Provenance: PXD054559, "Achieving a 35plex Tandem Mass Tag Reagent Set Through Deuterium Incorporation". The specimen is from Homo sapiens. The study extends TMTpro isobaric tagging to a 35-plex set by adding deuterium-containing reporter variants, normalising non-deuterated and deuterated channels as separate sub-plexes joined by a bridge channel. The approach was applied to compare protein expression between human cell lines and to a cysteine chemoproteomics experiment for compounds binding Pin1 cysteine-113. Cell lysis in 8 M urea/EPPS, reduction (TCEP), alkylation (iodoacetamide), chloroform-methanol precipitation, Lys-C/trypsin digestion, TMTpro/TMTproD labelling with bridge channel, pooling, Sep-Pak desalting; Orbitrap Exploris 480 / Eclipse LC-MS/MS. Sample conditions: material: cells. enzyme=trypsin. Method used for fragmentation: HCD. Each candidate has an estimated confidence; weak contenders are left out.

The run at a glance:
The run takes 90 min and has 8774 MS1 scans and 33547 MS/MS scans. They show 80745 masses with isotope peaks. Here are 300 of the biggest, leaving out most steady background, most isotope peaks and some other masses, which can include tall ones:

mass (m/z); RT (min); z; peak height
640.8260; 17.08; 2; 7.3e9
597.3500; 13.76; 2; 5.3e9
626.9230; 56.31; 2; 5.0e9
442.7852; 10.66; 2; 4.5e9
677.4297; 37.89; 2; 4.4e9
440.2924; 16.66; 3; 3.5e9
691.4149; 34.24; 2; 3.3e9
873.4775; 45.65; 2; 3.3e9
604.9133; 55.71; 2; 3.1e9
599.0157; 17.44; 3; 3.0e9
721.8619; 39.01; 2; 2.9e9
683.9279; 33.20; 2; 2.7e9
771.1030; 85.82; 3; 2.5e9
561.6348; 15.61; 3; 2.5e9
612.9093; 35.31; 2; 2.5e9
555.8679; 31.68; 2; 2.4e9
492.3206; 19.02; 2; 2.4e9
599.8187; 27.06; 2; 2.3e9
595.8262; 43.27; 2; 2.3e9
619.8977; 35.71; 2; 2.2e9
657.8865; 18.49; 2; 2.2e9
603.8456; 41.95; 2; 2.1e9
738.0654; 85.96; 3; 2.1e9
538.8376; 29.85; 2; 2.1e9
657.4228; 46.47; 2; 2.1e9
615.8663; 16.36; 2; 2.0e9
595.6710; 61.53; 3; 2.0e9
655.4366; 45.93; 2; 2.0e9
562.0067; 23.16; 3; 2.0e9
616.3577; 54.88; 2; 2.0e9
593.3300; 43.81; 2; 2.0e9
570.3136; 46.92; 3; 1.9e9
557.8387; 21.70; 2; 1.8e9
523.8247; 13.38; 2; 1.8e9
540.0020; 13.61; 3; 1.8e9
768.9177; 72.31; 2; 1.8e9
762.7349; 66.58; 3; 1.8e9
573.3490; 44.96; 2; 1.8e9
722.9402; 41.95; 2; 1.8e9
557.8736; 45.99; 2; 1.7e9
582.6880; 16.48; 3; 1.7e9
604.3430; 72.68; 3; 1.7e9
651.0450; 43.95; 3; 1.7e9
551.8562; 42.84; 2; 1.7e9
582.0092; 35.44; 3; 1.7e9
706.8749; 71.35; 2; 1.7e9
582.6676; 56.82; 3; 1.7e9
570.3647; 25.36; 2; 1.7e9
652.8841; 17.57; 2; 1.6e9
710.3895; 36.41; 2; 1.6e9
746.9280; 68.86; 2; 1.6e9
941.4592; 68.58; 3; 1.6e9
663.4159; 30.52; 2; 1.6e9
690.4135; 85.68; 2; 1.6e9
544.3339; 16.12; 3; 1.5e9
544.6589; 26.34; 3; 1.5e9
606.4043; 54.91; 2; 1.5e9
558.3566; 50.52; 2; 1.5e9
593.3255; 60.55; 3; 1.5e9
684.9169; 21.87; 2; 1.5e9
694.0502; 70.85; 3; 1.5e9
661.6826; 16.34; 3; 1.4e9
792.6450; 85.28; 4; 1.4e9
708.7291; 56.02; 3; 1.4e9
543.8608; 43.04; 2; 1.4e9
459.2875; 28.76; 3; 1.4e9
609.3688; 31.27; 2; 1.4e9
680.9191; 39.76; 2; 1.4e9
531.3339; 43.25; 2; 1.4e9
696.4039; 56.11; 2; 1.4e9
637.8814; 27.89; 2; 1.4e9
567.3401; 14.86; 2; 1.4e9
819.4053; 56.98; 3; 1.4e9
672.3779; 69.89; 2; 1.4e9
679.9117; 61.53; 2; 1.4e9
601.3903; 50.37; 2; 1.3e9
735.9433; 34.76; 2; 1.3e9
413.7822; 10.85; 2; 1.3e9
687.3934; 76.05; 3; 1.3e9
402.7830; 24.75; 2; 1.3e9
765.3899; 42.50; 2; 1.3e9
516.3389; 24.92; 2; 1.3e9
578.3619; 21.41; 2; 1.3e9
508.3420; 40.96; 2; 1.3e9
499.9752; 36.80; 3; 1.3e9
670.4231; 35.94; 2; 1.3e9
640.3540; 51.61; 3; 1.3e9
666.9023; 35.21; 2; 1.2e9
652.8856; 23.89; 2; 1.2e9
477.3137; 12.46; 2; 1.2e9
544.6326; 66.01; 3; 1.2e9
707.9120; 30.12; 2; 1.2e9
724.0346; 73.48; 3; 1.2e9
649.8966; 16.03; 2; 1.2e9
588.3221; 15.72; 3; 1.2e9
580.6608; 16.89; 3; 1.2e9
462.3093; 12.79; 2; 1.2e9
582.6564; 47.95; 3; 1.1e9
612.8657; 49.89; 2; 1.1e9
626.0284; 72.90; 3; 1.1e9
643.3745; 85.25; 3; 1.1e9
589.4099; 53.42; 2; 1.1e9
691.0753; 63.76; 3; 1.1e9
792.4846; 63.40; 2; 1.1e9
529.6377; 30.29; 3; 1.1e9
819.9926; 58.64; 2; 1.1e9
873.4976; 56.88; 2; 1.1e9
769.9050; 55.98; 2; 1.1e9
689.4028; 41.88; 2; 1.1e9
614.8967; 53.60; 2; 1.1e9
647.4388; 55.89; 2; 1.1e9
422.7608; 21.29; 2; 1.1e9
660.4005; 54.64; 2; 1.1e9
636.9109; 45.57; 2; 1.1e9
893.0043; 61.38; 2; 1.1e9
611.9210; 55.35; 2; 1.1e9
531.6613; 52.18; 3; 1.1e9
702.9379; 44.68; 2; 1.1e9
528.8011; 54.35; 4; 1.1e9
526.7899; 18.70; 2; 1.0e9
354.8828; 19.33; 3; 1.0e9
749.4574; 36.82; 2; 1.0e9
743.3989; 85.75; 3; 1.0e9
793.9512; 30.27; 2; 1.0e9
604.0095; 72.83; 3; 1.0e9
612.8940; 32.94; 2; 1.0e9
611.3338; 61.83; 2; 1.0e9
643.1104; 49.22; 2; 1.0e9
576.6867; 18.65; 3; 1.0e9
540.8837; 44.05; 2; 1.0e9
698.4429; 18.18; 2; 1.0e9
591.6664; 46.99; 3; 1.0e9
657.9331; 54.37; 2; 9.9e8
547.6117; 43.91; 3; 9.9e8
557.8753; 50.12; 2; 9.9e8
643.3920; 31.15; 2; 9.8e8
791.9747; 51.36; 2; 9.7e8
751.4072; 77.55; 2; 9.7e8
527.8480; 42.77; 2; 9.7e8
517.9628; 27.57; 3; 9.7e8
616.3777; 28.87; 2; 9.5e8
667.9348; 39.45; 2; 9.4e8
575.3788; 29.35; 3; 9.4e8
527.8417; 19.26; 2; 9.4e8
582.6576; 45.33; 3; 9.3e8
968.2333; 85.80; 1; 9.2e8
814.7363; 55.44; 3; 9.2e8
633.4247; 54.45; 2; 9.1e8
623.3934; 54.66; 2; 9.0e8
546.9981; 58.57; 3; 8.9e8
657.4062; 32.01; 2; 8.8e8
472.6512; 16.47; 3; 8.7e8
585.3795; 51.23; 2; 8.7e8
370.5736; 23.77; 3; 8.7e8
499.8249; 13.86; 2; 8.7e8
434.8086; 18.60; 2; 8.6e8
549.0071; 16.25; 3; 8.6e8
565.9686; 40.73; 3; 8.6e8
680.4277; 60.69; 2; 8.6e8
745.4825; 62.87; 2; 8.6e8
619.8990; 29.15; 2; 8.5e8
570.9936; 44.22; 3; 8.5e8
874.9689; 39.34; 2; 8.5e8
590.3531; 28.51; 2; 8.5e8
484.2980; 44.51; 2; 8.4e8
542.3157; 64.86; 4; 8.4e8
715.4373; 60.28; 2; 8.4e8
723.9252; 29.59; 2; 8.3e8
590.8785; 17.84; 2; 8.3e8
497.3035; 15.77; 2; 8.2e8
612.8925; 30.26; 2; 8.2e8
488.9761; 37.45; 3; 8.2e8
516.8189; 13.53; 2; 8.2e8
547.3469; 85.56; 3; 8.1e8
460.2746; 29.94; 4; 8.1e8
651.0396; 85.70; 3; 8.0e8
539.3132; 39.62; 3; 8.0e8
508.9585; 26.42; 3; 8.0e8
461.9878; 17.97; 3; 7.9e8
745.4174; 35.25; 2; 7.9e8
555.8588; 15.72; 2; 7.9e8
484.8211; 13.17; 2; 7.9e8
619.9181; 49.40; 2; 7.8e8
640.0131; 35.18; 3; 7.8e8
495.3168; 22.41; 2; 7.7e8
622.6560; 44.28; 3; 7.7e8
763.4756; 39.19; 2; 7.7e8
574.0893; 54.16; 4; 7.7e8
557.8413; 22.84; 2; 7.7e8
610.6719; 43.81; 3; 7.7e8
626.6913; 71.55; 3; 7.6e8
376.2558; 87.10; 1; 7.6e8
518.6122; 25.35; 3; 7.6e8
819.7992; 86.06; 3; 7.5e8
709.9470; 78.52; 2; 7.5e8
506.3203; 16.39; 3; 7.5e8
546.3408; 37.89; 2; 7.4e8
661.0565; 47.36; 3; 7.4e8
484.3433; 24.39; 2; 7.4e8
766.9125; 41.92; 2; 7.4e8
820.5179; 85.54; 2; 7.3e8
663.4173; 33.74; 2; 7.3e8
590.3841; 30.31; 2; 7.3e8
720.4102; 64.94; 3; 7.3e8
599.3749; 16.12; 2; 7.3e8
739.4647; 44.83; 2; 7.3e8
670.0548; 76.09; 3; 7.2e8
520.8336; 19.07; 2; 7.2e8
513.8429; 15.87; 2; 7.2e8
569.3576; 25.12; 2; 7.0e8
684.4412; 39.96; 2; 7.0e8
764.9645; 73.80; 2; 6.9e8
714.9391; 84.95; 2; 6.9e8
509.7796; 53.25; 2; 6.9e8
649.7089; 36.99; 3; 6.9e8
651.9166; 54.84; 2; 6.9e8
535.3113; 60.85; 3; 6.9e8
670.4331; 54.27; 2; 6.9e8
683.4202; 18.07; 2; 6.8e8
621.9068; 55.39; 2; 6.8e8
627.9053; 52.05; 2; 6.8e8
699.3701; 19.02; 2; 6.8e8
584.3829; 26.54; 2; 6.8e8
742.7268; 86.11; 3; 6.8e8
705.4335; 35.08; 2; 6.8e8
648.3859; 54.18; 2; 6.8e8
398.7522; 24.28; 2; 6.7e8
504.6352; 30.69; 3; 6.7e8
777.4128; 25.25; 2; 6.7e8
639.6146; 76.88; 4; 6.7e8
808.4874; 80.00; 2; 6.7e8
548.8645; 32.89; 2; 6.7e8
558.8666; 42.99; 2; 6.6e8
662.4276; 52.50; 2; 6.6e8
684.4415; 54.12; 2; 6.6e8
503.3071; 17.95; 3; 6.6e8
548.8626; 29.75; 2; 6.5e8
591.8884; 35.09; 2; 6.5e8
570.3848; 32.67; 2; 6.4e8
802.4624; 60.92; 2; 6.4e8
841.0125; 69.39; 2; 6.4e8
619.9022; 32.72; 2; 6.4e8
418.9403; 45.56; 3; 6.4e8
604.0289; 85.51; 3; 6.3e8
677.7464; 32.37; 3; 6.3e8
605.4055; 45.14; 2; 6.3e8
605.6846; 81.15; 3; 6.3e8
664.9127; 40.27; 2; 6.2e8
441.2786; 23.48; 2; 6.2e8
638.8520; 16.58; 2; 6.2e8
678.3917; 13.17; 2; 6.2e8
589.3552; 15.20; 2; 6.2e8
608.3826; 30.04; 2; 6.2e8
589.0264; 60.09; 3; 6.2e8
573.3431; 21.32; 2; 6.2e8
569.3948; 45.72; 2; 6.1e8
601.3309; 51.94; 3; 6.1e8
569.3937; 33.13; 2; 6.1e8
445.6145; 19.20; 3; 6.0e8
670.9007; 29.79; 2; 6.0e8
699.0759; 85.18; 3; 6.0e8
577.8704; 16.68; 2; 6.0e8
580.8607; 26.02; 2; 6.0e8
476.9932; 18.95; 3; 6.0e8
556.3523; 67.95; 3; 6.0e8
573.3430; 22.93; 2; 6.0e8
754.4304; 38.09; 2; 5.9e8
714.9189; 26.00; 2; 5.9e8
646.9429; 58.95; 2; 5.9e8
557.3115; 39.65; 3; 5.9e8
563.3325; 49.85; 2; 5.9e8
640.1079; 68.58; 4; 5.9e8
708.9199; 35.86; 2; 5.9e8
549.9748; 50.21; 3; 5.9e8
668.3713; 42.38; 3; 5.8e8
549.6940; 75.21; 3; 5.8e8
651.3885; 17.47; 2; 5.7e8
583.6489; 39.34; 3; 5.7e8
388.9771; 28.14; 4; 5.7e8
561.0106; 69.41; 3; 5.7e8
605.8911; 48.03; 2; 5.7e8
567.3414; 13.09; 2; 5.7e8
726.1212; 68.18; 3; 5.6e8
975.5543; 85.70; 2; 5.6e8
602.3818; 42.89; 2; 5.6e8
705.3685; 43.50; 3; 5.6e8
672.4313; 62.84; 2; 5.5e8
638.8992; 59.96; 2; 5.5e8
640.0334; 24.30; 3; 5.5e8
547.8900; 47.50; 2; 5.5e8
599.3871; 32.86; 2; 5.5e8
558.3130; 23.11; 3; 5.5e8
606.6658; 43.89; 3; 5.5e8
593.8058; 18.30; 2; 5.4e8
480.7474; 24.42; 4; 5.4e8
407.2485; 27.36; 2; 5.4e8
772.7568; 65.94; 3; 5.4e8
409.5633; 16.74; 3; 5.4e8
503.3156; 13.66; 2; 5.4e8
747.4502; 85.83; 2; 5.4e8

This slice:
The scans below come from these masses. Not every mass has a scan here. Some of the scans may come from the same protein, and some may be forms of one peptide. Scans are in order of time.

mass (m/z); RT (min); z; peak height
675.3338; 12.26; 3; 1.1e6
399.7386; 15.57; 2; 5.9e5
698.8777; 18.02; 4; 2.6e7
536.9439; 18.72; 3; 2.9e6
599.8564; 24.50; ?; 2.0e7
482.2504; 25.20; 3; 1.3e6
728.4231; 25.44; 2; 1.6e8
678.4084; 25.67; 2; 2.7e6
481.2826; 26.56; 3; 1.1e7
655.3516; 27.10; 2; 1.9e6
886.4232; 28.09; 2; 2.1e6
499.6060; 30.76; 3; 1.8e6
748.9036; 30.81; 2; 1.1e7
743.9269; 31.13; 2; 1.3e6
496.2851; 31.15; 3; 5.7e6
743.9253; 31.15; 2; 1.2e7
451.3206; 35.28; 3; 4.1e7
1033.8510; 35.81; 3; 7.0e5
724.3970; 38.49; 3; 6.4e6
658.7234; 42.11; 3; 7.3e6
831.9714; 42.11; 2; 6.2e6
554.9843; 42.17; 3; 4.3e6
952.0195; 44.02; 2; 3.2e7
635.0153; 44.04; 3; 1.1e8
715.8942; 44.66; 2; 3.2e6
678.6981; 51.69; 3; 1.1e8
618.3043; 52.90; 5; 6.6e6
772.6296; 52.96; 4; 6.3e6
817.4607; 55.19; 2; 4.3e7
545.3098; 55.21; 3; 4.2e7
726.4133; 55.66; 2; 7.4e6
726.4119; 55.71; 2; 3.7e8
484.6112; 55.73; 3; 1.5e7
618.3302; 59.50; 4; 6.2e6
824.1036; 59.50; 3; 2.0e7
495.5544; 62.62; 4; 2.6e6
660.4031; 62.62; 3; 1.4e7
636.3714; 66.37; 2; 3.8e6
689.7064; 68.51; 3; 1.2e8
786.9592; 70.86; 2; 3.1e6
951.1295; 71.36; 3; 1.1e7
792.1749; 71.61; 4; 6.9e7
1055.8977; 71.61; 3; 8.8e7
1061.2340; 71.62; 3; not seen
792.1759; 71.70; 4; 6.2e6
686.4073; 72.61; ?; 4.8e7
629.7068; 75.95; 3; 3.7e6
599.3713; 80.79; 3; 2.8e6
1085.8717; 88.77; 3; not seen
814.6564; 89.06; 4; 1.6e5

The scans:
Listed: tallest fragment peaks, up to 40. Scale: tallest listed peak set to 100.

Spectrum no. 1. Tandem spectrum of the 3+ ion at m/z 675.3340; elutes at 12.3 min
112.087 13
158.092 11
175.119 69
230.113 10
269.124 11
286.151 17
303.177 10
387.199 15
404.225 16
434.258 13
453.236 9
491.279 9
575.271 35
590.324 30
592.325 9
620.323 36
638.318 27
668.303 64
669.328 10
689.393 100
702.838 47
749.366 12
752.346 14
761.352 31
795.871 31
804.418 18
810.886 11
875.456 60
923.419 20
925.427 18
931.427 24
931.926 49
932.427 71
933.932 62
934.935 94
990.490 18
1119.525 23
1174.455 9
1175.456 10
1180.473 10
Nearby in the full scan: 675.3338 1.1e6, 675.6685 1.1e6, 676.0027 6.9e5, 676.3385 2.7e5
Putative peptide: (tmtpro)-EGEEREDADVSVTQR
Estimated probability: 99%
From: Fanconi anemia group I protein (FANCI, Q9NVI1)
Assigned peaks:
y1: 175.119
y2: 303.177
y3: 404.225
y5: 590.324
y6: 689.393
y7: 804.418
y8: 875.456
y9: 990.490
y10: 1119.525
y11(2+): 638.318
y12(2+): 702.838
y14(2+): 795.871
b1: 434.258
b2: 491.279
b3: 620.323
b4: 749.366
b5(2+): 453.236
b7(2+): 575.271
b9(2+): 668.303
b11(2+): 761.352
b12(2+): 810.886
y1-NH3: 158.092
y2-NH3: 286.151
y3-NH3: 387.199
b11-H2O(2+): 752.346
a3: 592.325
precursor-H2O(3+): 669.328
internal TQ: 230.113
Imm-R-NH3: 112.087

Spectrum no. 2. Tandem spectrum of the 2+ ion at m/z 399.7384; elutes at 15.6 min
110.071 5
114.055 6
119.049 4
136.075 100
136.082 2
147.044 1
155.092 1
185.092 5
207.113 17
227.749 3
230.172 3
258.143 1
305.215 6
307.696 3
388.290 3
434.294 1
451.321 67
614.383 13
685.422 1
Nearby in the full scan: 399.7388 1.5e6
Putative peptide: unassigned

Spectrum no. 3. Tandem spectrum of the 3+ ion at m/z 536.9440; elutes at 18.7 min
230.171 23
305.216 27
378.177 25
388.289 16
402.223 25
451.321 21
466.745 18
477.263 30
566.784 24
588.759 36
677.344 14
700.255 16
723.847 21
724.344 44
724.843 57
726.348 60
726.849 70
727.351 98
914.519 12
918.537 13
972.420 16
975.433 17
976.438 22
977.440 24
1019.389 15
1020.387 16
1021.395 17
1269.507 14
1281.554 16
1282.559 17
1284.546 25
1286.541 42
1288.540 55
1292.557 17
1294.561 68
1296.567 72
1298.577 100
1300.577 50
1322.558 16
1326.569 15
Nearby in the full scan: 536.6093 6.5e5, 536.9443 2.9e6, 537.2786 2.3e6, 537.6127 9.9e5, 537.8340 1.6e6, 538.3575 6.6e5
Putative peptide: no peptide assigned

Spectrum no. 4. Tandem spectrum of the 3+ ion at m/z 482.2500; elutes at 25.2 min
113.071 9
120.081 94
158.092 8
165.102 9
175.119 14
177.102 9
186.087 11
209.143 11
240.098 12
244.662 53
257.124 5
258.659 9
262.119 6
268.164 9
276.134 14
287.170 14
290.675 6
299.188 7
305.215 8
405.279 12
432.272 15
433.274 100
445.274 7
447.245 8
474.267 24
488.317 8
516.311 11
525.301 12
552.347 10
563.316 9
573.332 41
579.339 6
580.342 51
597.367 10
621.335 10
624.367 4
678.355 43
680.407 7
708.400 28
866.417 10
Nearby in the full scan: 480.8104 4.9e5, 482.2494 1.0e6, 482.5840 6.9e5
Putative peptide: (tmtpro)-QFQRGTC(cam)SR via the M+1 peak
Estimated probability: 90%
From: Muscleblind-like protein 2 (MBNL2, Q5VZF2)
Assigned peaks:
y1: 175.119
y4(2+): 262.119
b1: 433.274
b2: 580.342
b3: 708.400
y1-NH3: 158.092
b2-NH3: 563.316
a1: 405.279
a2: 552.347
a3: 680.407
internal FQ: 276.134
Imm-F: 120.081
intact tag: 305.215

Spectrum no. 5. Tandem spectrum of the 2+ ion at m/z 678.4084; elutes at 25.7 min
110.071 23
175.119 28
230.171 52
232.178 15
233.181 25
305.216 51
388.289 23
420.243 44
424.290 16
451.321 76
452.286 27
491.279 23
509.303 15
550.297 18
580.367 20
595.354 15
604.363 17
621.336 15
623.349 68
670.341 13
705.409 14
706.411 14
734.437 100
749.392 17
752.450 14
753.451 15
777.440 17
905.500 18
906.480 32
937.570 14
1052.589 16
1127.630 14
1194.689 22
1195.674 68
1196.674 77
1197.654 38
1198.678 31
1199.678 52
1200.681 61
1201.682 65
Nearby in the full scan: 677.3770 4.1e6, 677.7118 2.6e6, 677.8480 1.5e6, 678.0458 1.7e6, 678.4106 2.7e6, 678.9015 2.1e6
Putative peptide: (tmtpro)-DALTAEK(tmtpro)
Estimated probability: 99%
From: Calcyclin-binding protein (CACYBP, Q9HB71)
Assigned peaks:
y1: 451.321
y2: 580.367
y4: 752.450
b1: 420.243
b2: 491.279
b3: 604.363
b4: 705.409
b6: 905.500
y4-H2O: 734.437
intact tag: 305.216

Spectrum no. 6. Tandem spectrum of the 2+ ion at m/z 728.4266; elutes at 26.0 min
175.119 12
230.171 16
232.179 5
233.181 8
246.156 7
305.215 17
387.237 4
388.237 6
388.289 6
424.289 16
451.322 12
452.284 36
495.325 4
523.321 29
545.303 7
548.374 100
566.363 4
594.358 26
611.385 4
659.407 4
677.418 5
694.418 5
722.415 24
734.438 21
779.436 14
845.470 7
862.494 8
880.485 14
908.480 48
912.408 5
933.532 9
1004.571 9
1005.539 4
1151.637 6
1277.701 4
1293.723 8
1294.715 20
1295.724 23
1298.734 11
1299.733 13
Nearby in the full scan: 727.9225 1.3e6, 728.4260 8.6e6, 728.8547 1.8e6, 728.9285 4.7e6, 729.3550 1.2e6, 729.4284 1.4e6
Putative peptide: (tmtpro)-FAAQGEPK(tmtpro)
Estimated probability: 99%
From: Mitochondrial thiamine pyrophosphate carrier (SLC25A19, Q9HC21)
Assigned peaks:
y1: 451.322
y2: 548.374
y3: 677.418
y4: 734.438
y5: 862.494
y6: 933.532
y7: 1004.571
b1: 452.284
b2: 523.321
b3: 594.358
b4: 722.415
b5: 779.436
b6: 908.480
b7: 1005.539
y3-H2O: 659.407
y5-NH3: 845.470
a1: 424.289
a2: 495.325
a3: 566.363
a4: 694.418
a6: 880.485
intact tag: 305.215

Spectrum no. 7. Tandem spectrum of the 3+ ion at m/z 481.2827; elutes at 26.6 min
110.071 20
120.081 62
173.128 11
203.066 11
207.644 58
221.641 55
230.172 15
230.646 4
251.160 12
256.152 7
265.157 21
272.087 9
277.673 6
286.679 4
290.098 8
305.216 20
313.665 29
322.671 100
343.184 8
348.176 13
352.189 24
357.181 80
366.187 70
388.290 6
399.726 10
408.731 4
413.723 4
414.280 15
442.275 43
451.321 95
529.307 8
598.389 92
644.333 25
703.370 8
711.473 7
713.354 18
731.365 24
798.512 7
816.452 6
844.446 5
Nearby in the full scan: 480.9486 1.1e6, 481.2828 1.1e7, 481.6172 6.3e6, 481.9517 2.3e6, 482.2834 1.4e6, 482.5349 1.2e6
Putative peptide: (tmtpro)-HSDSLFK(tmtpro)
Estimated probability: 99%
From: Syndecan-2 (SDC2, P34741)
Assigned peaks:
y1: 451.321
y2: 598.389
y3: 711.473
y4: 798.512
b1: 442.275
b1(2+): 221.641
b2: 529.307
b2(2+): 265.157
b3: 644.333
b3(2+): 322.671
b4: 731.365
b4(2+): 366.187
b5: 844.446
b2-H2O(2+): 256.152
b3-H2O(2+): 313.665
b4-H2O: 713.354
b4-H2O(2+): 357.181
b5-H2O(2+): 413.723
a1: 414.280
a4: 703.370
a5: 816.452
internal SD: 203.066
internal SDS-H2O: 272.087
internal SDS: 290.098
Imm-H: 110.071
Imm-F: 120.081
intact tag: 305.216

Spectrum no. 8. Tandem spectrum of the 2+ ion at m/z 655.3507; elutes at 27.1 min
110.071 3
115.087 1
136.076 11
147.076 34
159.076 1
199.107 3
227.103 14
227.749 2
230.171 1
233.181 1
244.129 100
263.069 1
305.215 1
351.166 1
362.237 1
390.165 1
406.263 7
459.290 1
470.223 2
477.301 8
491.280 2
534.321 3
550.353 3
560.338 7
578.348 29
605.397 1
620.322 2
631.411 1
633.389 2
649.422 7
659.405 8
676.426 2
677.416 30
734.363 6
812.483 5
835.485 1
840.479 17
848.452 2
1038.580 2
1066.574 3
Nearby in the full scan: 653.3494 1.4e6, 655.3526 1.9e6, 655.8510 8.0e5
Putative peptide: (tmtpro)-TATVYPEPQ
Estimated probability: 99%
From: NADP-dependent malic enzyme (ME1, P48163)
Assigned peaks:
y1: 147.076
y2: 244.129
y4: 470.223
b1: 406.263
b2: 477.301
b3: 578.348
b4: 677.416
b5: 840.479
b7: 1066.574
y2-NH3: 227.103
b2-H2O: 459.290
b3-H2O: 560.338
b4-H2O: 659.405
a3: 550.353
a4: 649.422
a5: 812.483
a7: 1038.580
internal YPE: 390.165
Imm-Y: 136.076
intact tag: 305.215

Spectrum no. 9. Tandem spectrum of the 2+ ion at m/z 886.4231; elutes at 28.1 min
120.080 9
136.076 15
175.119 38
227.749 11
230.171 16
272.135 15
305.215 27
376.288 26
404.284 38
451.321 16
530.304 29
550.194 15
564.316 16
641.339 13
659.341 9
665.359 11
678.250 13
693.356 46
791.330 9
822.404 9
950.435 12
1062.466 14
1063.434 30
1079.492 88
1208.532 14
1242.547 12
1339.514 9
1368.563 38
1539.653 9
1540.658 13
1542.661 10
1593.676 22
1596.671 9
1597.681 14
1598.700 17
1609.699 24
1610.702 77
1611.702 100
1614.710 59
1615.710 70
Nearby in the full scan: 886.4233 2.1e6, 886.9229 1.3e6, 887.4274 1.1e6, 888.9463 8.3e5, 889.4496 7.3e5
Putative peptide: (tmtpro)-VC(cam)EPC(cam)YEQLNR
Estimated probability: 99%
From: Hepatocyte growth factor-regulated tyrosine kinase substrate (HGS, O14964)
Assigned peaks:
y1: 175.119
y4: 530.304
y5: 659.341
y6: 822.404
y8: 1079.492
y9: 1208.532
y10: 1368.563
b1: 404.284
b2: 564.316
b3: 693.356
b5: 950.435
b7: 1242.547
y2-NH3: 272.135
y5-H2O: 641.339
y8-NH3: 1062.466
a1: 376.288
a3: 665.359
internal EPC(cam)Y: 550.194
internal PC(cam)YEQ: 678.250
Imm-Y: 136.076
intact tag: 305.215

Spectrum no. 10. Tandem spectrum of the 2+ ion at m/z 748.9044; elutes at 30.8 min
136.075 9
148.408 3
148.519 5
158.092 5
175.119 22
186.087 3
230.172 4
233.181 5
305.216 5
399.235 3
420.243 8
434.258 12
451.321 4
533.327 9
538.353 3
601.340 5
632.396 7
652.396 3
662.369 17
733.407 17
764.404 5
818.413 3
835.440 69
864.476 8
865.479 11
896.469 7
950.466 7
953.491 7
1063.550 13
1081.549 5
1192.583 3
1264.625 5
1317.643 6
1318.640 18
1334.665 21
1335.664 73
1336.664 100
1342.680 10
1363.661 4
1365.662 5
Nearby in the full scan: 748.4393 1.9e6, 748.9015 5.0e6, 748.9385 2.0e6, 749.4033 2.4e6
Putative peptide: (tmtpro)-EIDAYGQQLR
Estimated probability: 99%
From: Envoplakin (EVPL, Q92817)
Assigned peaks:
y1: 175.119
y5: 601.340
y6: 764.404
y7: 835.440
y8: 950.466
y9: 1063.550
b1: 434.258
b3: 662.369
b4: 733.407
b5: 896.469
b6: 953.491
b7: 1081.549
y1-NH3: 158.092
y3-NH3: 399.235
y7-NH3: 818.413
b8-NH3: 1192.583
Imm-Y: 136.075
intact tag: 305.216

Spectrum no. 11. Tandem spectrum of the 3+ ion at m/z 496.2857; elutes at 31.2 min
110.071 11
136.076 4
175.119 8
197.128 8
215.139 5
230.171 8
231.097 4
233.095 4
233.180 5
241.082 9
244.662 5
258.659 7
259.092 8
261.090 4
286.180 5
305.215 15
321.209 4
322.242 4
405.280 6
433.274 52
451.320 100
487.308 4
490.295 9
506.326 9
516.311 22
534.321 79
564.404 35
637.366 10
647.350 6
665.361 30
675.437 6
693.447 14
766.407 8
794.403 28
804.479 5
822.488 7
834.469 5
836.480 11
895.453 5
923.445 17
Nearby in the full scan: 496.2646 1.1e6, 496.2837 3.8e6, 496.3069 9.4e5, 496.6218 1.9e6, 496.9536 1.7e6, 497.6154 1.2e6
Putative peptide: (tmtpro)-QTMEELK(tmtpro)
Estimated probability: 99%
From: Hepatocyte growth factor-regulated tyrosine kinase substrate (HGS, O14964)
Assigned peaks:
y1: 451.320
y2: 564.404
y3: 693.447
y4: 822.488
b1: 433.274
b2: 534.321
b3: 665.361
b4: 794.403
b5: 923.445
y3-H2O: 675.437
y4-H2O: 804.479
b2-H2O: 516.311
b3-H2O: 647.350
a1: 405.280
a2: 506.326
a3: 637.366
a4: 766.407
a5: 895.453
internal EE-CO: 231.097
internal TM: 233.095
internal EE-H2O: 241.082
internal EE: 259.092
internal ME: 261.090
intact tag: 305.215

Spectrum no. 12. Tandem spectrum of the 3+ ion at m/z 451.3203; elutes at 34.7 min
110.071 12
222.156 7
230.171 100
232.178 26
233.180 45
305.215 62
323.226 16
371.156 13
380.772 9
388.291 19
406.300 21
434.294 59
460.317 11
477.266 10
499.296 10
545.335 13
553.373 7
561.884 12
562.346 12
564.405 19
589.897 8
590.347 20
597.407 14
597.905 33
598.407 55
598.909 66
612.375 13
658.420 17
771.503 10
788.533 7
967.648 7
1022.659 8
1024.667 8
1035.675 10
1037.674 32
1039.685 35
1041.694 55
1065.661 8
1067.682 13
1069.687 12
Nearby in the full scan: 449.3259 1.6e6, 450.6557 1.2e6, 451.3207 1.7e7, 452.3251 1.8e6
Putative peptide: none found

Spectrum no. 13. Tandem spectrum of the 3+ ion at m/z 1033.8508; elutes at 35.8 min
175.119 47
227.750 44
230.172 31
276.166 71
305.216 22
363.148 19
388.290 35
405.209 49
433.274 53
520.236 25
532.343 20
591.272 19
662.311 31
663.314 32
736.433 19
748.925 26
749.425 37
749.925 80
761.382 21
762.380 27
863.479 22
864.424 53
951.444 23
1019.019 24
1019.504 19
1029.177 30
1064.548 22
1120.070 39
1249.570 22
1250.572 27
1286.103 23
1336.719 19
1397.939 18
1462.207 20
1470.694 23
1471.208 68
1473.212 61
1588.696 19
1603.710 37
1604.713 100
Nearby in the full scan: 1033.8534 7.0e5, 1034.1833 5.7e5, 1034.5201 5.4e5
Putative peptide: (tmtpro)-QVC(cam)GDSIK(tmtpro)PEETEQEVAADETR
Estimated probability: 99%
From: Target of EGR1 protein 1 (TOE1, Q96GM8)
Assigned peaks:
y1: 175.119
y2: 276.166
y3: 405.209
y4: 520.236
y5: 591.272
y6: 662.311
y7: 761.382
y14: 1603.710
b1: 433.274
b2: 532.343
b5: 864.424
b6: 951.444
b7: 1064.548
b8(2+): 748.925
intact tag: 305.216
b8(2+) isotope: 749.425

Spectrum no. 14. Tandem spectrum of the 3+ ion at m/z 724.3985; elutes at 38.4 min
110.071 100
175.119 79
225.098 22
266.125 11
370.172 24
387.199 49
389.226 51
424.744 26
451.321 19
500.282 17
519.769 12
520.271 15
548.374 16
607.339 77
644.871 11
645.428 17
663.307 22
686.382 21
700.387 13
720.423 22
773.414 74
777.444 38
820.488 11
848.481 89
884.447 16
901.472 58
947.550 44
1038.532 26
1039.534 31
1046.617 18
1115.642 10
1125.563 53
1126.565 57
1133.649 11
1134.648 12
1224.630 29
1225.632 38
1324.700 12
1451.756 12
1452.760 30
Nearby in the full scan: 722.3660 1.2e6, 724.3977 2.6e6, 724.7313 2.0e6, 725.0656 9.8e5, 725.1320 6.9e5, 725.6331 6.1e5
Putative peptide: (tmtpro)-SSQIGAVVSHQSSVIPDR
Estimated probability: 99%
From: Pyridoxine-5'-phosphate oxidase (PNPO, Q9NVS9)
Assigned peaks:
y1: 175.119
y3: 387.199
y4: 500.282
y6: 686.382
y7: 773.414
y8: 901.472
y9: 1038.532
y9(2+): 519.769
y10: 1125.563
y11: 1224.630
y14: 1451.756
b3: 607.339
b4: 720.423
b5: 777.444
b6: 848.481
b7: 947.550
b8: 1046.617
b9: 1133.649
y3-NH3: 370.172
y8-NH3: 884.447
b9-H2O: 1115.642
a6: 820.488
internal SH: 225.098
internal HQ: 266.125
Imm-H: 110.071
y9(2+) isotope: 520.271
y9 isotope: 1039.534
y10 isotope: 1126.565
b9 isotope: 1134.648
y11 isotope: 1225.632

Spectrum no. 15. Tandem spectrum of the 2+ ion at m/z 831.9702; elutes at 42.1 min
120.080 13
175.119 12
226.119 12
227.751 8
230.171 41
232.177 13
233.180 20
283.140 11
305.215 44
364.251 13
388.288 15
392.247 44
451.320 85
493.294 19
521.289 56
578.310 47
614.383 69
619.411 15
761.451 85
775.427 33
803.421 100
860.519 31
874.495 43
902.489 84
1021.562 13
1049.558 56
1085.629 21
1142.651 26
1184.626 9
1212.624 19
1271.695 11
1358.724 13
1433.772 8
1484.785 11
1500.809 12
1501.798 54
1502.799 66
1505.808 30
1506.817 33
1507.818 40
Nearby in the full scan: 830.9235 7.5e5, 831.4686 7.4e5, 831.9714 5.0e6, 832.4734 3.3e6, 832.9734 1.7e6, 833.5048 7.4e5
Putative peptide: (tmtpro)-SEGPQVFYK(tmtpro)
Estimated probability: 99%
From: Mitochondrial thiamine pyrophosphate carrier (SLC25A19, Q9HC21)
Assigned peaks:
y1: 451.320
y2: 614.383
y3: 761.451
y4: 860.519
y6: 1085.629
y7: 1142.651
y8: 1271.695
b1: 392.247
b2: 521.289
b3: 578.310
b5: 803.421
b6: 902.489
b7: 1049.558
b8: 1212.624
a1: 364.251
a2: 493.294
a5: 775.427
a6: 874.495
a7: 1021.562
a8: 1184.626
internal PQ: 226.119
internal GPQ: 283.140
Imm-F: 120.080
intact tag: 305.215

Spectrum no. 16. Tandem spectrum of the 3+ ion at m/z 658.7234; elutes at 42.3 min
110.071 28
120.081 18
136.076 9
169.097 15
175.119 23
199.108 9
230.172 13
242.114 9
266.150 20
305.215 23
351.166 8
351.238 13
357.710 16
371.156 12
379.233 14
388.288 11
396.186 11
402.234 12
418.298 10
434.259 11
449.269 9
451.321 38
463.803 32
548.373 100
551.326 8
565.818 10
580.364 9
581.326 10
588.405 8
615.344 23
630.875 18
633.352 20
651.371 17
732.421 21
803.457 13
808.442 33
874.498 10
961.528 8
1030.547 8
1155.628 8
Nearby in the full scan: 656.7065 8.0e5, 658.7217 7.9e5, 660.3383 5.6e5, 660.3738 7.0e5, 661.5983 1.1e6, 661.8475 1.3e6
Putative peptide: (tmtpro)-GSPSVAASSPPAIPK(tmtpro)
Estimated probability: 99%
From: Zinc finger protein 592 (ZNF592, Q92610)
Assigned peaks:
y1: 451.321
y2: 548.373
y6(2+): 463.803
b2: 449.269
b4: 633.352
b5: 732.421
b6: 803.457
b7: 874.498
b8: 961.528
b4-H2O: 615.344
b9-H2O: 1030.547
internal PA: 169.097
internal PPA: 266.150
internal PPAI: 379.233
intact tag: 305.215

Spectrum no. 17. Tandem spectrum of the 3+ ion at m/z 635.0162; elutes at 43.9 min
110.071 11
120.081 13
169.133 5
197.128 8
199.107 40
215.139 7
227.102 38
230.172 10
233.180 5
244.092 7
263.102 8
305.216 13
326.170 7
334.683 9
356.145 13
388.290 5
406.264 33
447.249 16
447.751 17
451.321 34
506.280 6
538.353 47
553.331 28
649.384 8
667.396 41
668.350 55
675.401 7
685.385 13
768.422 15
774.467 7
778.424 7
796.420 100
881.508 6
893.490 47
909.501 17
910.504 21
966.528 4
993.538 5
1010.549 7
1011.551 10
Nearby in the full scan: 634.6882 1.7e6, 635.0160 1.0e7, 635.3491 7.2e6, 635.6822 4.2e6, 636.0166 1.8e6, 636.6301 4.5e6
Putative peptide: (tmtpro)-TFDQLTPEESK(tmtpro)
Estimated probability: 99%
From: Calumenin (CALU, O43852)
Assigned peaks:
y1: 451.321
y2: 538.353
y3: 667.396
y5: 893.490
y5(2+): 447.249
b1: 406.264
b2: 553.331
b4: 796.420
b5: 909.501
b6: 1010.549
y3-H2O: 649.384
y4-H2O: 778.424
a4: 768.422
a5: 881.508
internal LT-H2O: 197.128
internal TP: 199.107
internal LT: 215.139
internal PE: 227.102
internal DQ: 244.092
internal FD: 263.102
internal PEE: 356.145
Imm-F: 120.081
intact tag: 305.216
y5(2+) isotope: 447.751

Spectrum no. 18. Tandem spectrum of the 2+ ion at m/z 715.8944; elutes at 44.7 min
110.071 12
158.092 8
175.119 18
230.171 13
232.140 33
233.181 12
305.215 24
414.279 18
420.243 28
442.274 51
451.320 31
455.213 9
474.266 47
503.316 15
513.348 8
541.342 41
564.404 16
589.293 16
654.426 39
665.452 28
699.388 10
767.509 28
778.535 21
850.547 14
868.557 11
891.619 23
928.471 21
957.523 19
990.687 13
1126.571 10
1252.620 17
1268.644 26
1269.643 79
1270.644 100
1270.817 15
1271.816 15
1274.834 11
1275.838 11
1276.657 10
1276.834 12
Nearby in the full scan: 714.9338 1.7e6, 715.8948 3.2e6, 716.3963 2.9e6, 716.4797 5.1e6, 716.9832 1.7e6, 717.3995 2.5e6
Putative peptide: (tmtpro)-PTPLEDLEGR
Estimated probability: 99%
From: Envoplakin (EVPL, Q92817)
Assigned peaks:
y1: 175.119
y2: 232.140
y4: 474.266
y5: 589.293
y8: 928.471
b2: 503.316
b6: 957.523
y1-NH3: 158.092
intact tag: 305.215

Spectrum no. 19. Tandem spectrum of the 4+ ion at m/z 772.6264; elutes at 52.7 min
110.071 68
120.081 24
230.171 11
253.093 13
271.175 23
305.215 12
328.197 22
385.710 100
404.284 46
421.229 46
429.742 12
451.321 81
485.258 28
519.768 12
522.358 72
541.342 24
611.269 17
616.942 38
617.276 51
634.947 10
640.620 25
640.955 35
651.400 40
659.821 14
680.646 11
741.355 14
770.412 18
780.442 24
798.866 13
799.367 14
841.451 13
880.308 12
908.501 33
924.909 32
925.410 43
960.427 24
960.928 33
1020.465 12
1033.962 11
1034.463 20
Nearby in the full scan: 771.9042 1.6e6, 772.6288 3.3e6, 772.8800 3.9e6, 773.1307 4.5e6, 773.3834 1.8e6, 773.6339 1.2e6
Putative peptide: (tmtpro)-VHNDAQSFDYDHDAFLGAEEAK(tmtpro)
Estimated probability: 99%
From: Calumenin (CALU, O43852)
Assigned peaks:
y1: 451.321
y2: 522.358
y3: 651.400
y4: 780.442
y6: 908.501
b1: 404.284
b2: 541.342
b2(2+): 271.175
b3(2+): 328.197
b4: 770.412
b4(2+): 385.710
b5: 841.451
b5(2+): 421.229
b6(2+): 485.258
b9(2+): 659.821
b10(2+): 741.355
b11(2+): 798.866
b13(2+): 924.909
b13(3+): 616.942
b14(2+): 960.427
b14(3+): 640.620
b15(2+): 1033.962
b7-H2O(2+): 519.768
internal DH: 253.093
Imm-H: 110.071
Imm-F: 120.081
intact tag: 305.215
b13(3+) isotope: 617.276
b14(3+) isotope: 640.955
b11(2+) isotope: 799.367
b13(2+) isotope: 925.410
b14(2+) isotope: 960.928
b15(2+) isotope: 1034.463

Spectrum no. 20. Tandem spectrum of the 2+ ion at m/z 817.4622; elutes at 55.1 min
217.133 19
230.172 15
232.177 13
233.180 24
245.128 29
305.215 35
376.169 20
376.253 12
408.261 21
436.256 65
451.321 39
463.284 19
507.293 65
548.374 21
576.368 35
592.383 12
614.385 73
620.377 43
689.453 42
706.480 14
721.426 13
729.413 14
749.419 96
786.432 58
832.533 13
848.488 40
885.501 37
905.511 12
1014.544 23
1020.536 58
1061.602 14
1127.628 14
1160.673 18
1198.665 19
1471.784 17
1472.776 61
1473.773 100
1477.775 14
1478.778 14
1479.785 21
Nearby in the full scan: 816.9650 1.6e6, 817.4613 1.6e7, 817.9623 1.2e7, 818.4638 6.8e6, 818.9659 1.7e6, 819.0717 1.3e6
Putative peptide: (tmtpro)-MALEVGDYK(tmtpro)
Estimated probability: 99%
From: Cadherin-1 (CDH1, P12830)
Assigned peaks:
y1: 451.321
y2: 614.385
y3: 729.413
y4: 786.432
y5: 885.501
y6: 1014.544
y7: 1127.628
y8: 1198.665
b1: 436.256
b2: 507.293
b3: 620.377
b4: 749.419
b5: 848.488
b6: 905.511
b7: 1020.536
a1: 408.261
a3: 592.383
a4: 721.426
intact tag: 305.215

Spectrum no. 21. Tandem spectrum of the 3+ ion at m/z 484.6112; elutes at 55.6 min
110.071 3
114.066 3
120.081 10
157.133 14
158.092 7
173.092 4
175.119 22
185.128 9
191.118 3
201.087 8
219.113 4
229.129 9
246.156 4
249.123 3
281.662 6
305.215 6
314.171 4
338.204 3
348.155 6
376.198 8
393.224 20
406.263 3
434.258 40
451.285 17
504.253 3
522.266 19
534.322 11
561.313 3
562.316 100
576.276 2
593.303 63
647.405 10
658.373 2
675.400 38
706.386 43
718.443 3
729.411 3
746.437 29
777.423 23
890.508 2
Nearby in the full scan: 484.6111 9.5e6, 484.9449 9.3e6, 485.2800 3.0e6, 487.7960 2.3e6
Putative peptide: (tmtpro)-EQLAIAEFAR
Estimated probability: 99%
From: T-complex protein 1 subunit alpha (TCP1, P17987)
Assigned peaks:
y1: 175.119
y2: 246.156
y3: 393.224
y4: 522.266
y5: 593.303
y6: 706.386
y7: 777.423
y8: 890.508
b1: 434.258
b2: 562.316
b3: 675.400
b4: 746.437
y1-NH3: 158.092
y2-NH3: 229.129
y3-NH3: 376.198
y4-H2O: 504.253
y5-NH3: 576.276
b3-NH3: 658.373
b4-NH3: 729.411
a1: 406.263
a2: 534.322
a3: 647.405
a4: 718.443
internal LA-CO: 157.133
internal AE-CO: 173.092
internal LA: 185.128
internal FA-CO: 191.118
internal AE: 201.087
internal FA: 219.113
internal IAE: 314.171
internal AEF: 348.155
Imm-F: 120.081
intact tag: 305.215

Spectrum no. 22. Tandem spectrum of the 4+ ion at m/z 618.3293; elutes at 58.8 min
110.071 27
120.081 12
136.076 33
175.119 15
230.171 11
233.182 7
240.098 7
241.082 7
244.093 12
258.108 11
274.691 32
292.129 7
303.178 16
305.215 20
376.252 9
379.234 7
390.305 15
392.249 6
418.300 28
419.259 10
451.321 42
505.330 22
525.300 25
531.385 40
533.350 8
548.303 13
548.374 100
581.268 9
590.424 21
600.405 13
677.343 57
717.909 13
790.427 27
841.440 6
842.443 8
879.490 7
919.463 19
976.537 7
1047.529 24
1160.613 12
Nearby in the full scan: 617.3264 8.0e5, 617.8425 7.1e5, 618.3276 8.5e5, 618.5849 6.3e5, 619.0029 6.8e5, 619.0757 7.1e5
Putative peptide: (tmtpro)-NEELEQLYQDQEVPK(tmtpro)
Estimated probability: 99%
From: Pyridoxine-5'-phosphate oxidase (PNPO, Q9NVS9)
Assigned peaks:
y1: 451.321
y2: 548.374
y2(2+): 274.691
b1: 419.259
b2: 548.303
b3: 677.343
b4: 790.427
b5: 919.463
b6: 1047.529
b7: 1160.613
internal EQ-H2O: 240.098
internal QD: 244.093
internal EQ: 258.108
internal YQ: 292.129
Imm-Y: 136.076
intact tag: 305.215

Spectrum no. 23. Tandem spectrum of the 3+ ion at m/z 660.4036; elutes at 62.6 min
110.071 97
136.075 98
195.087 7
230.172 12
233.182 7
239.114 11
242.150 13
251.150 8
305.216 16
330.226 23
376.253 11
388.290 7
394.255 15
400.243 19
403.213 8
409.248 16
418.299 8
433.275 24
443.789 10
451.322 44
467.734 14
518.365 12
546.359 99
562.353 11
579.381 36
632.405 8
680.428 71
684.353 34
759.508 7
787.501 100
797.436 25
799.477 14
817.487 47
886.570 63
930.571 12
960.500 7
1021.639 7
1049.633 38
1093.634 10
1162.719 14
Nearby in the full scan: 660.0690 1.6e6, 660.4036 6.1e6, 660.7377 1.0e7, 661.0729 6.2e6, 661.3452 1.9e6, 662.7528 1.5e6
Putative peptide: (tmtpro)-AGLLQVYIHTQK(tmtpro)
Estimated probability: 99%
From: Ribosomal RNA small subunit methyltransferase NEP1 (EMG1, Q92979)
Assigned peaks:
y1: 451.322
y2: 579.381
y3: 680.428
y4: 817.487
y4(2+): 409.248
y5: 930.571
y6: 1093.634
b1: 376.253
b2: 433.275
b3: 546.359
b5: 787.501
b6: 886.570
b7: 1049.633
b8: 1162.719
y2-NH3: 562.353
y4-H2O: 799.477
y4-H2O(2+): 400.243
a3: 518.365
a5: 759.508
a7: 1021.639
internal HT: 239.114
internal LQ: 242.150
internal IH: 251.150
Imm-H: 110.071
Imm-Y: 136.075
intact tag: 305.216

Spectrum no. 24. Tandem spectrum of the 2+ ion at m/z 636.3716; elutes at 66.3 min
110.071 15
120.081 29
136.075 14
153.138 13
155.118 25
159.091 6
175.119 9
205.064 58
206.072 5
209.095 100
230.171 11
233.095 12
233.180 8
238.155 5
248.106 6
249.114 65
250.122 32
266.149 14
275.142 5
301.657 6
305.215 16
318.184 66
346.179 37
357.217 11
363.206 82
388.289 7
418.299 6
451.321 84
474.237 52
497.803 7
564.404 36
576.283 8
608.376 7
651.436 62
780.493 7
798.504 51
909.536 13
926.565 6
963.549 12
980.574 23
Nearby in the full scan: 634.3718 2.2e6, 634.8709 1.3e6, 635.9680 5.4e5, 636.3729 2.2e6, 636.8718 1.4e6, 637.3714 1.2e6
Putative peptide: not identified

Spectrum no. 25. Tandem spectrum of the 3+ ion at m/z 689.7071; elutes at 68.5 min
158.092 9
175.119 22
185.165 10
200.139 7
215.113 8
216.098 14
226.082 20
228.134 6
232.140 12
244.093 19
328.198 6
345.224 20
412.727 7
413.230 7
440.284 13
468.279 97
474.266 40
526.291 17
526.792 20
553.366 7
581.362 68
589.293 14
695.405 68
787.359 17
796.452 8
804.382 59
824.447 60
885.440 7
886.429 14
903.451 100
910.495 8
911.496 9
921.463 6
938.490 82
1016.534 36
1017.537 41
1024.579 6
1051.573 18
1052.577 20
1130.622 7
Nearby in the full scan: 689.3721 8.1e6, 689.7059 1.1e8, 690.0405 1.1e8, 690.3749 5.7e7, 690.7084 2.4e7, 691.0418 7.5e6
Putative peptide: (tmtpro)-YINENLIVNTDELGR
Estimated probability: 99%
From: T-complex protein 1 subunit alpha (TCP1, P17987)
Assigned peaks:
y1: 175.119
y2: 232.140
y3: 345.224
y4: 474.266
y5: 589.293
y7: 804.382
y8: 903.451
y9: 1016.534
b1: 468.279
b2: 581.362
b3: 695.405
b4: 824.447
b5: 938.490
b6: 1051.573
y1-NH3: 158.092
y2-NH3: 215.113
y3-NH3: 328.198
y7-NH3: 787.359
y8-H2O: 885.440
y8-NH3: 886.429
b5-NH3: 921.463
a1: 440.284
a2: 553.366
a4: 796.452
a5: 910.495
internal IN-CO: 200.139
internal NT: 216.098
internal NE-H2O: 226.082
internal IN: 228.134
internal NE: 244.093
a5 isotope: 911.496
y9 isotope: 1017.537
b6 isotope: 1052.577

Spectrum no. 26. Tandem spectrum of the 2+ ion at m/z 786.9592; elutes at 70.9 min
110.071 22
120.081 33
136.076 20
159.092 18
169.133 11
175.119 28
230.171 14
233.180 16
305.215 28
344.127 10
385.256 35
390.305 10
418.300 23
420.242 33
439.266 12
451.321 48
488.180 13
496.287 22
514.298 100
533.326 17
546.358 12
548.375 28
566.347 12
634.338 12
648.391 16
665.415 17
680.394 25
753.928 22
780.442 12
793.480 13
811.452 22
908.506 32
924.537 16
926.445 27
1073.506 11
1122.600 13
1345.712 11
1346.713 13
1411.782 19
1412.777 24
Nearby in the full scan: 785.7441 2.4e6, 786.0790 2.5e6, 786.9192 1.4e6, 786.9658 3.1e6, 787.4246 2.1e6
Putative peptide: (tmtpro)-DLFLDVDK(tmtpro)
Estimated probability: 99%
From: Envoplakin (EVPL, Q92817) (or a close relative)
Assigned peaks:
y1: 451.321
y2: 566.347
y3: 665.415
y4: 780.442
b1: 420.242
b2: 533.326
b3: 680.394
b4: 793.480
b5: 908.506
b7: 1122.600
y3-NH3: 648.391
Imm-F: 120.081
intact tag: 305.215

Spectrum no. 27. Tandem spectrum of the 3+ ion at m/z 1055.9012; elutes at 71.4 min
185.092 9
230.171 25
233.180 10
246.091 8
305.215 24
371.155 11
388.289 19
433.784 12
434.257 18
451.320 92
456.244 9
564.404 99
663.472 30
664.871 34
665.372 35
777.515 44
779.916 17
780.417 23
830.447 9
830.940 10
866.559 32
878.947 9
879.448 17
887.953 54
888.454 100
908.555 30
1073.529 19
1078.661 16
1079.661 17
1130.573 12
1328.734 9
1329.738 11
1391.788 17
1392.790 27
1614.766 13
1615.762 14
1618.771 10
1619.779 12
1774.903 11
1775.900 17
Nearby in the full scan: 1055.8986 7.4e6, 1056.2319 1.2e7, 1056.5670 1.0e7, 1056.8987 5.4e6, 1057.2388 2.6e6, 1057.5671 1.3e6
Putative peptide: (tmtpro)-EK(tmtpro)PSYDTETDPSEGLMNVLK(tmtpro)
Estimated probability: 99%
From: Calcyclin-binding protein (CACYBP, Q9HB71)
Assigned peaks:
y1: 451.320
y2: 564.404
y3: 663.472
y4: 777.515
y5: 908.555
y7: 1078.661
y10: 1391.788
b1: 434.257
b2: 866.559
b2(2+): 433.784
b6: 1328.734
b6(2+): 664.871
b8(2+): 779.916
b9(2+): 830.447
b10: 1774.903
b10(2+): 887.953
b10-H2O(2+): 878.947
b10-NH3(2+): 879.448
internal PS: 185.092
internal MN: 246.091
internal PSEG: 371.155
intact tag: 305.215
b6(2+) isotope: 665.372
b8(2+) isotope: 780.417
b10(2+) isotope: 888.454
y7 isotope: 1079.661
b6 isotope: 1329.738
y10 isotope: 1392.790
b10 isotope: 1775.900

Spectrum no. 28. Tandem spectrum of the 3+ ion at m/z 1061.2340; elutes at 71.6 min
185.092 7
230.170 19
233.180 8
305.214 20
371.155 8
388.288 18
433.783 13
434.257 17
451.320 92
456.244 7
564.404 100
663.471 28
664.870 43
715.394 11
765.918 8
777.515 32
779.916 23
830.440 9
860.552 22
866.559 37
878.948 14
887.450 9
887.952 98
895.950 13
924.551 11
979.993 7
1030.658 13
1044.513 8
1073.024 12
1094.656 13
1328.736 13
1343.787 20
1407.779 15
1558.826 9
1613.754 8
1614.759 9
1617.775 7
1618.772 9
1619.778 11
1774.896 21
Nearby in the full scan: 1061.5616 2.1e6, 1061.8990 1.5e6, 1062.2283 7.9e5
Against scan 27, the neutral mass is about 16.00 Da heavier. The peaks in common include scan 27's b8(2+), b9(2+), b10, b10(2+), y1, y2, y3 and y4. Shifted by that mass: that scan's y5 to 924.551, y7 to 1094.656, y10 to 1407.779.
Putative peptide: (tmtpro)-EK(tmtpro)PSYDTETDPSEGLM(ox)NVLK(tmtpro)
Estimated probability: 99%
From: Calcyclin-binding protein (CACYBP, Q9HB71)
Assigned peaks:
y1: 451.320
y2: 564.404
y3: 663.471
y4: 777.515
y5: 924.551
y7: 1094.656
y10: 1407.779
b1: 434.257
b2: 866.559
b2(2+): 433.783
b6: 1328.736
b6(2+): 664.870
b7(2+): 715.394
b8: 1558.826
b8(2+): 779.916
b9(2+): 830.440
b10: 1774.896
b10(2+): 887.952
b12(2+): 979.993
b13(2+): 1044.513
b14(2+): 1073.024
y5-CH4SO: 860.552
y7-CH4SO: 1030.658
y10-CH4SO: 1343.787
b10-H2O(2+): 878.948
internal PS: 185.092
internal PSEG: 371.155
intact tag: 305.214

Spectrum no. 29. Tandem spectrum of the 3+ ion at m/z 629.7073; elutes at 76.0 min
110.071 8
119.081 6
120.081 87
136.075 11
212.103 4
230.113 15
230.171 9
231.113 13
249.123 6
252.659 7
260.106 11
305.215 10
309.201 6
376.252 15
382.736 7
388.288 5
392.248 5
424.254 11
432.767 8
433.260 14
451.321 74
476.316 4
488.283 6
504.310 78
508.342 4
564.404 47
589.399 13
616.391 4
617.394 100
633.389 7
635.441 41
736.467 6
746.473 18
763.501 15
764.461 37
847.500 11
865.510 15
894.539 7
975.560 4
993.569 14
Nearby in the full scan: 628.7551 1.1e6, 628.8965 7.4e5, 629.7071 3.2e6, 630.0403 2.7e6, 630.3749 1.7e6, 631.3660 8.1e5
Putative peptide: (tmtpro)-AQIFTQMQALK(tmtpro)
Estimated probability: 99%
From: DNA-directed RNA polymerase III subunit RPC2 (POLR3B, Q9NW08)
Assigned peaks:
y1: 451.321
y2: 564.404
y3: 635.441
y4: 763.501
y5: 894.539
b1: 376.252
b2: 504.310
b3: 617.394
b4: 764.461
b5: 865.510
b6: 993.569
y4-NH3: 746.473
b5-H2O: 847.500
b6-H2O: 975.560
a2: 476.316
a3: 589.399
a4: 736.467
internal TQ-H2O: 212.103
internal TQ: 230.113
internal FT-H2O: 231.113
internal FT: 249.123
internal QM: 260.106
Imm-F: 120.081
intact tag: 305.215

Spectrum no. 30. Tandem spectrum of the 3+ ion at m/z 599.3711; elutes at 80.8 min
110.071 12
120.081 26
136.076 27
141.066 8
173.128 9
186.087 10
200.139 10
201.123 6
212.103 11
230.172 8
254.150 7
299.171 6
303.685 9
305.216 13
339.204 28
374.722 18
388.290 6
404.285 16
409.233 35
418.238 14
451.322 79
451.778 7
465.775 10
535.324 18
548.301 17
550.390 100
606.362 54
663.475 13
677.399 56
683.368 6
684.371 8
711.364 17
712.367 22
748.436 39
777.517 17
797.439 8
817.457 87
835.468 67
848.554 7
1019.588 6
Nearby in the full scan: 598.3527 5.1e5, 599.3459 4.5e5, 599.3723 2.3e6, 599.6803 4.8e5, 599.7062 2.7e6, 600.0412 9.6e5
Putative peptide: (tmtpro)-VMAAASIANIVK(tmtpro)
Estimated probability: 99%
From: T-complex protein 1 subunit alpha (TCP1, P17987)
Assigned peaks:
y1: 451.322
y2: 550.390
y3: 663.475
y4: 777.517
y5: 848.554
b1: 404.285
b2: 535.324
b3: 606.362
b4: 677.399
b5: 748.436
b6: 835.468
b8: 1019.588
b6-H2O: 817.457
internal SI-CO: 173.128
internal AN: 186.087
internal SI: 201.123
internal IAN: 299.171
intact tag: 305.216

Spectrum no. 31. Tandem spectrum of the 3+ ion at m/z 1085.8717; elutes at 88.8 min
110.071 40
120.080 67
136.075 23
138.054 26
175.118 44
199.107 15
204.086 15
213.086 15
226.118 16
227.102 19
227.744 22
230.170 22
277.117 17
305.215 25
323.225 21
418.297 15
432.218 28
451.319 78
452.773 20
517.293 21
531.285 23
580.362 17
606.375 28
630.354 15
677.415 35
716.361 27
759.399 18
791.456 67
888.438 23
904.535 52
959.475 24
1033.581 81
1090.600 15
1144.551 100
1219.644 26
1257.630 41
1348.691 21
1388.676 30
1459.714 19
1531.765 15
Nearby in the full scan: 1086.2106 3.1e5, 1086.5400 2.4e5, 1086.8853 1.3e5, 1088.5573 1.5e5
Putative peptide: (tmtpro)-STLANLEGEETFEAAMLGQAEEVVQER
Estimated probability: 99%
From: T-complex protein 1 subunit alpha (TCP1, P17987)
Assigned peaks:
y1: 175.118
y3: 432.218
y4: 531.285
y5: 630.354
y6: 759.399
y7: 888.438
y8: 959.475
y10: 1144.551
y11: 1257.630
y12: 1388.676
y13: 1459.714
b3: 606.375
b4: 677.415
b5: 791.456
b6: 904.535
b7: 1033.581
b8: 1090.600
b9: 1219.644
b10: 1348.691
internal FE: 277.117
Imm-F: 120.080
intact tag: 305.215

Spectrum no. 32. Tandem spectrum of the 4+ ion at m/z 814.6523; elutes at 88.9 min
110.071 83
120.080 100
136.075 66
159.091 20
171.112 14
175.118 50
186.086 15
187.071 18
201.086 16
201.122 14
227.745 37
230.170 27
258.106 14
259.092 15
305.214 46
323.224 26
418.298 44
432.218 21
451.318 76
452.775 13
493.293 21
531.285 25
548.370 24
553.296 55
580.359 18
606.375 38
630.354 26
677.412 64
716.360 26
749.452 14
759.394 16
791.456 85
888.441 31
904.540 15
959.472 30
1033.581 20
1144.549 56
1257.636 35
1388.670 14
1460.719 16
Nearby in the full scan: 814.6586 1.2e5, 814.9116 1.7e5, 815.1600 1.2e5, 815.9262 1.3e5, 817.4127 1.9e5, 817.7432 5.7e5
The same neutral mass as scan 31, at another charge and at about the same time. Recurring here: that scan's y4, y5, y6, y7, y8, y10, y11 and y12.
Putative peptide: (tmtpro)-STLANLEGEETFEAAMLGQAEEVVQER
Estimated probability: 99%
From: T-complex protein 1 subunit alpha (TCP1, P17987)
Assigned peaks:
y1: 175.118
y3: 432.218
y4: 531.285
y5: 630.354
y6: 759.394
y7: 888.441
y8: 959.472
y10: 1144.549
y11: 1257.636
y12: 1388.670
b2: 493.293
b3: 606.375
b4: 677.412
b5: 791.456
b6: 904.540
b7: 1033.581
internal LG: 171.112
internal AN: 186.086
internal EG: 187.071
internal EA: 201.086
internal QE: 258.106
internal EE: 259.092
Imm-F: 120.080
intact tag: 305.214

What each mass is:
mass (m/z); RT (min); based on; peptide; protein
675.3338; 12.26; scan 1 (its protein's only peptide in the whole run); (tmtpro)-EGEEREDADVSVTQR; FANCI (rests on one peptide)
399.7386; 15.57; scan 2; unlabelled; -
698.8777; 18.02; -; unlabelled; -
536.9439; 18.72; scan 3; unlabelled; -
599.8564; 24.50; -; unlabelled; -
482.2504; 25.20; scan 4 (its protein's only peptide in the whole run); (tmtpro)-QFQRGTC(cam)SR via the M+1 peak; MBNL2 (rests on one peptide)
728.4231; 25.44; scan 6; (tmtpro)-FAAQGEPK(tmtpro); SLC25A19
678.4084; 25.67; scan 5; (tmtpro)-DALTAEK(tmtpro); CACYBP
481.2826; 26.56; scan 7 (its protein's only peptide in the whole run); (tmtpro)-HSDSLFK(tmtpro); SDC2 (rests on one peptide)
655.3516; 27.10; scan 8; (tmtpro)-TATVYPEPQ; ME1
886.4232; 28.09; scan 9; (tmtpro)-VC(cam)EPC(cam)YEQLNR; HGS
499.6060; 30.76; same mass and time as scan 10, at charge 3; (tmtpro)-EIDAYGQQLR; EVPL
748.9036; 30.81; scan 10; (tmtpro)-EIDAYGQQLR; EVPL
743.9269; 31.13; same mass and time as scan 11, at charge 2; (tmtpro)-QTMEELK(tmtpro); HGS
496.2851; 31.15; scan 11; (tmtpro)-QTMEELK(tmtpro); HGS
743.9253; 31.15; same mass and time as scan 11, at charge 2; (tmtpro)-QTMEELK(tmtpro); HGS
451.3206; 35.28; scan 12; unlabelled; -
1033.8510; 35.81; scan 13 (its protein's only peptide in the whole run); (tmtpro)-QVC(cam)GDSIK(tmtpro)PEETEQEVAADETR; TOE1 (rests on one peptide)
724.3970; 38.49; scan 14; (tmtpro)-SSQIGAVVSHQSSVIPDR; PNPO
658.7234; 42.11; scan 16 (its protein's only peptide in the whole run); (tmtpro)-GSPSVAASSPPAIPK(tmtpro); ZNF592 (rests on one peptide)
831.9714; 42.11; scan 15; (tmtpro)-SEGPQVFYK(tmtpro); SLC25A19
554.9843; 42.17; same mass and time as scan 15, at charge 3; (tmtpro)-SEGPQVFYK(tmtpro); SLC25A19
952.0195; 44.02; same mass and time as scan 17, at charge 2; (tmtpro)-TFDQLTPEESK(tmtpro); CALU
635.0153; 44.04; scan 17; (tmtpro)-TFDQLTPEESK(tmtpro); CALU
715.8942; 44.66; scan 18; (tmtpro)-PTPLEDLEGR; EVPL
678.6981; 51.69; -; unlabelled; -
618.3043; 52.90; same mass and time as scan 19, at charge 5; (tmtpro)-VHNDAQSFDYDHDAFLGAEEAK(tmtpro); CALU
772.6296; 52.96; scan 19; (tmtpro)-VHNDAQSFDYDHDAFLGAEEAK(tmtpro); CALU
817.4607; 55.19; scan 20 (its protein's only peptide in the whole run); (tmtpro)-MALEVGDYK(tmtpro); CDH1 (rests on one peptide)
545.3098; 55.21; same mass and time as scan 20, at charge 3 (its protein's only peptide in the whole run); (tmtpro)-MALEVGDYK(tmtpro); CDH1 (rests on one peptide)
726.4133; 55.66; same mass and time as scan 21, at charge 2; (tmtpro)-EQLAIAEFAR; TCP1
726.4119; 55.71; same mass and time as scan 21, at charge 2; (tmtpro)-EQLAIAEFAR; TCP1
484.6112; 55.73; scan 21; (tmtpro)-EQLAIAEFAR; TCP1
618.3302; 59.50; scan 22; (tmtpro)-NEELEQLYQDQEVPK(tmtpro); PNPO
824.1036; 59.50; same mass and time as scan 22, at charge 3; (tmtpro)-NEELEQLYQDQEVPK(tmtpro); PNPO
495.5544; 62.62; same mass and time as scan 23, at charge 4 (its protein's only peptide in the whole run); (tmtpro)-AGLLQVYIHTQK(tmtpro); EMG1 (rests on one peptide)
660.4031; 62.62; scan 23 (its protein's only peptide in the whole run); (tmtpro)-AGLLQVYIHTQK(tmtpro); EMG1 (rests on one peptide)
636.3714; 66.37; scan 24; unlabelled; -
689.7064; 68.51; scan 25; (tmtpro)-YINENLIVNTDELGR; TCP1
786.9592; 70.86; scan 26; (tmtpro)-DLFLDVDK(tmtpro); EVPL (or a close relative)
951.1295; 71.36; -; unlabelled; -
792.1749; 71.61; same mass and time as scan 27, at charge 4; (tmtpro)-EK(tmtpro)PSYDTETDPSEGLMNVLK(tmtpro); CACYBP
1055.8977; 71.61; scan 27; (tmtpro)-EK(tmtpro)PSYDTETDPSEGLMNVLK(tmtpro); CACYBP
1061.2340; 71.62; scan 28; (tmtpro)-EK(tmtpro)PSYDTETDPSEGLM(ox)NVLK(tmtpro); CACYBP
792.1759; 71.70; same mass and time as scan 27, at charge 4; (tmtpro)-EK(tmtpro)PSYDTETDPSEGLMNVLK(tmtpro); CACYBP
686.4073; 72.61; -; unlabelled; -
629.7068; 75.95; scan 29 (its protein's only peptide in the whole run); (tmtpro)-AQIFTQMQALK(tmtpro); POLR3B (rests on one peptide)
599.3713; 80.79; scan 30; (tmtpro)-VMAAASIANIVK(tmtpro); TCP1
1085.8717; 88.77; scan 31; (tmtpro)-STLANLEGEETFEAAMLGQAEEVVQER; TCP1
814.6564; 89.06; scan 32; (tmtpro)-STLANLEGEETFEAAMLGQAEEVVQER; TCP1

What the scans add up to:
- Scans 5, 27 and 28: 2 peptides of Calcyclin-binding protein (CACYBP, Q9HB71). These scans cover residues 27-33 and 177-196 of its 228 residues.
- Scans 6 and 15: 2 peptides of Mitochondrial thiamine pyrophosphate carrier (SLC25A19, Q9HC21). These scans cover residues 146-153 and 168-176 of its 320 residues.
- Scans 9 and 11: 2 peptides of Hepatocyte growth factor-regulated tyrosine kinase substrate (HGS, O14964). These scans cover residues 87-93 and 211-221 of its 777 residues.
- Scans 10, 18 and 26: 3 peptides of Envoplakin (EVPL, Q92817). These scans cover residues 96-103, 188-197 and 556-565 of its 2033 residues. 1 of the peptides could also come from a close relative.
- Scans 14 and 22: 2 peptides of Pyridoxine-5'-phosphate oxidase (PNPO, Q9NVS9). These scans cover residues 164-181 and 188-202 of its 261 residues.
- Scans 17 and 19: 2 peptides of Calumenin (CALU, O43852). These scans cover residues 38-70 of its 315 residues.
- Scans 21, 25, 30, 31 and 32: 4 peptides of T-complex protein 1 subunit alpha (TCP1, P17987). These scans cover residues 22-33, 131-145, 329-355 and 434-443 of its 556 residues.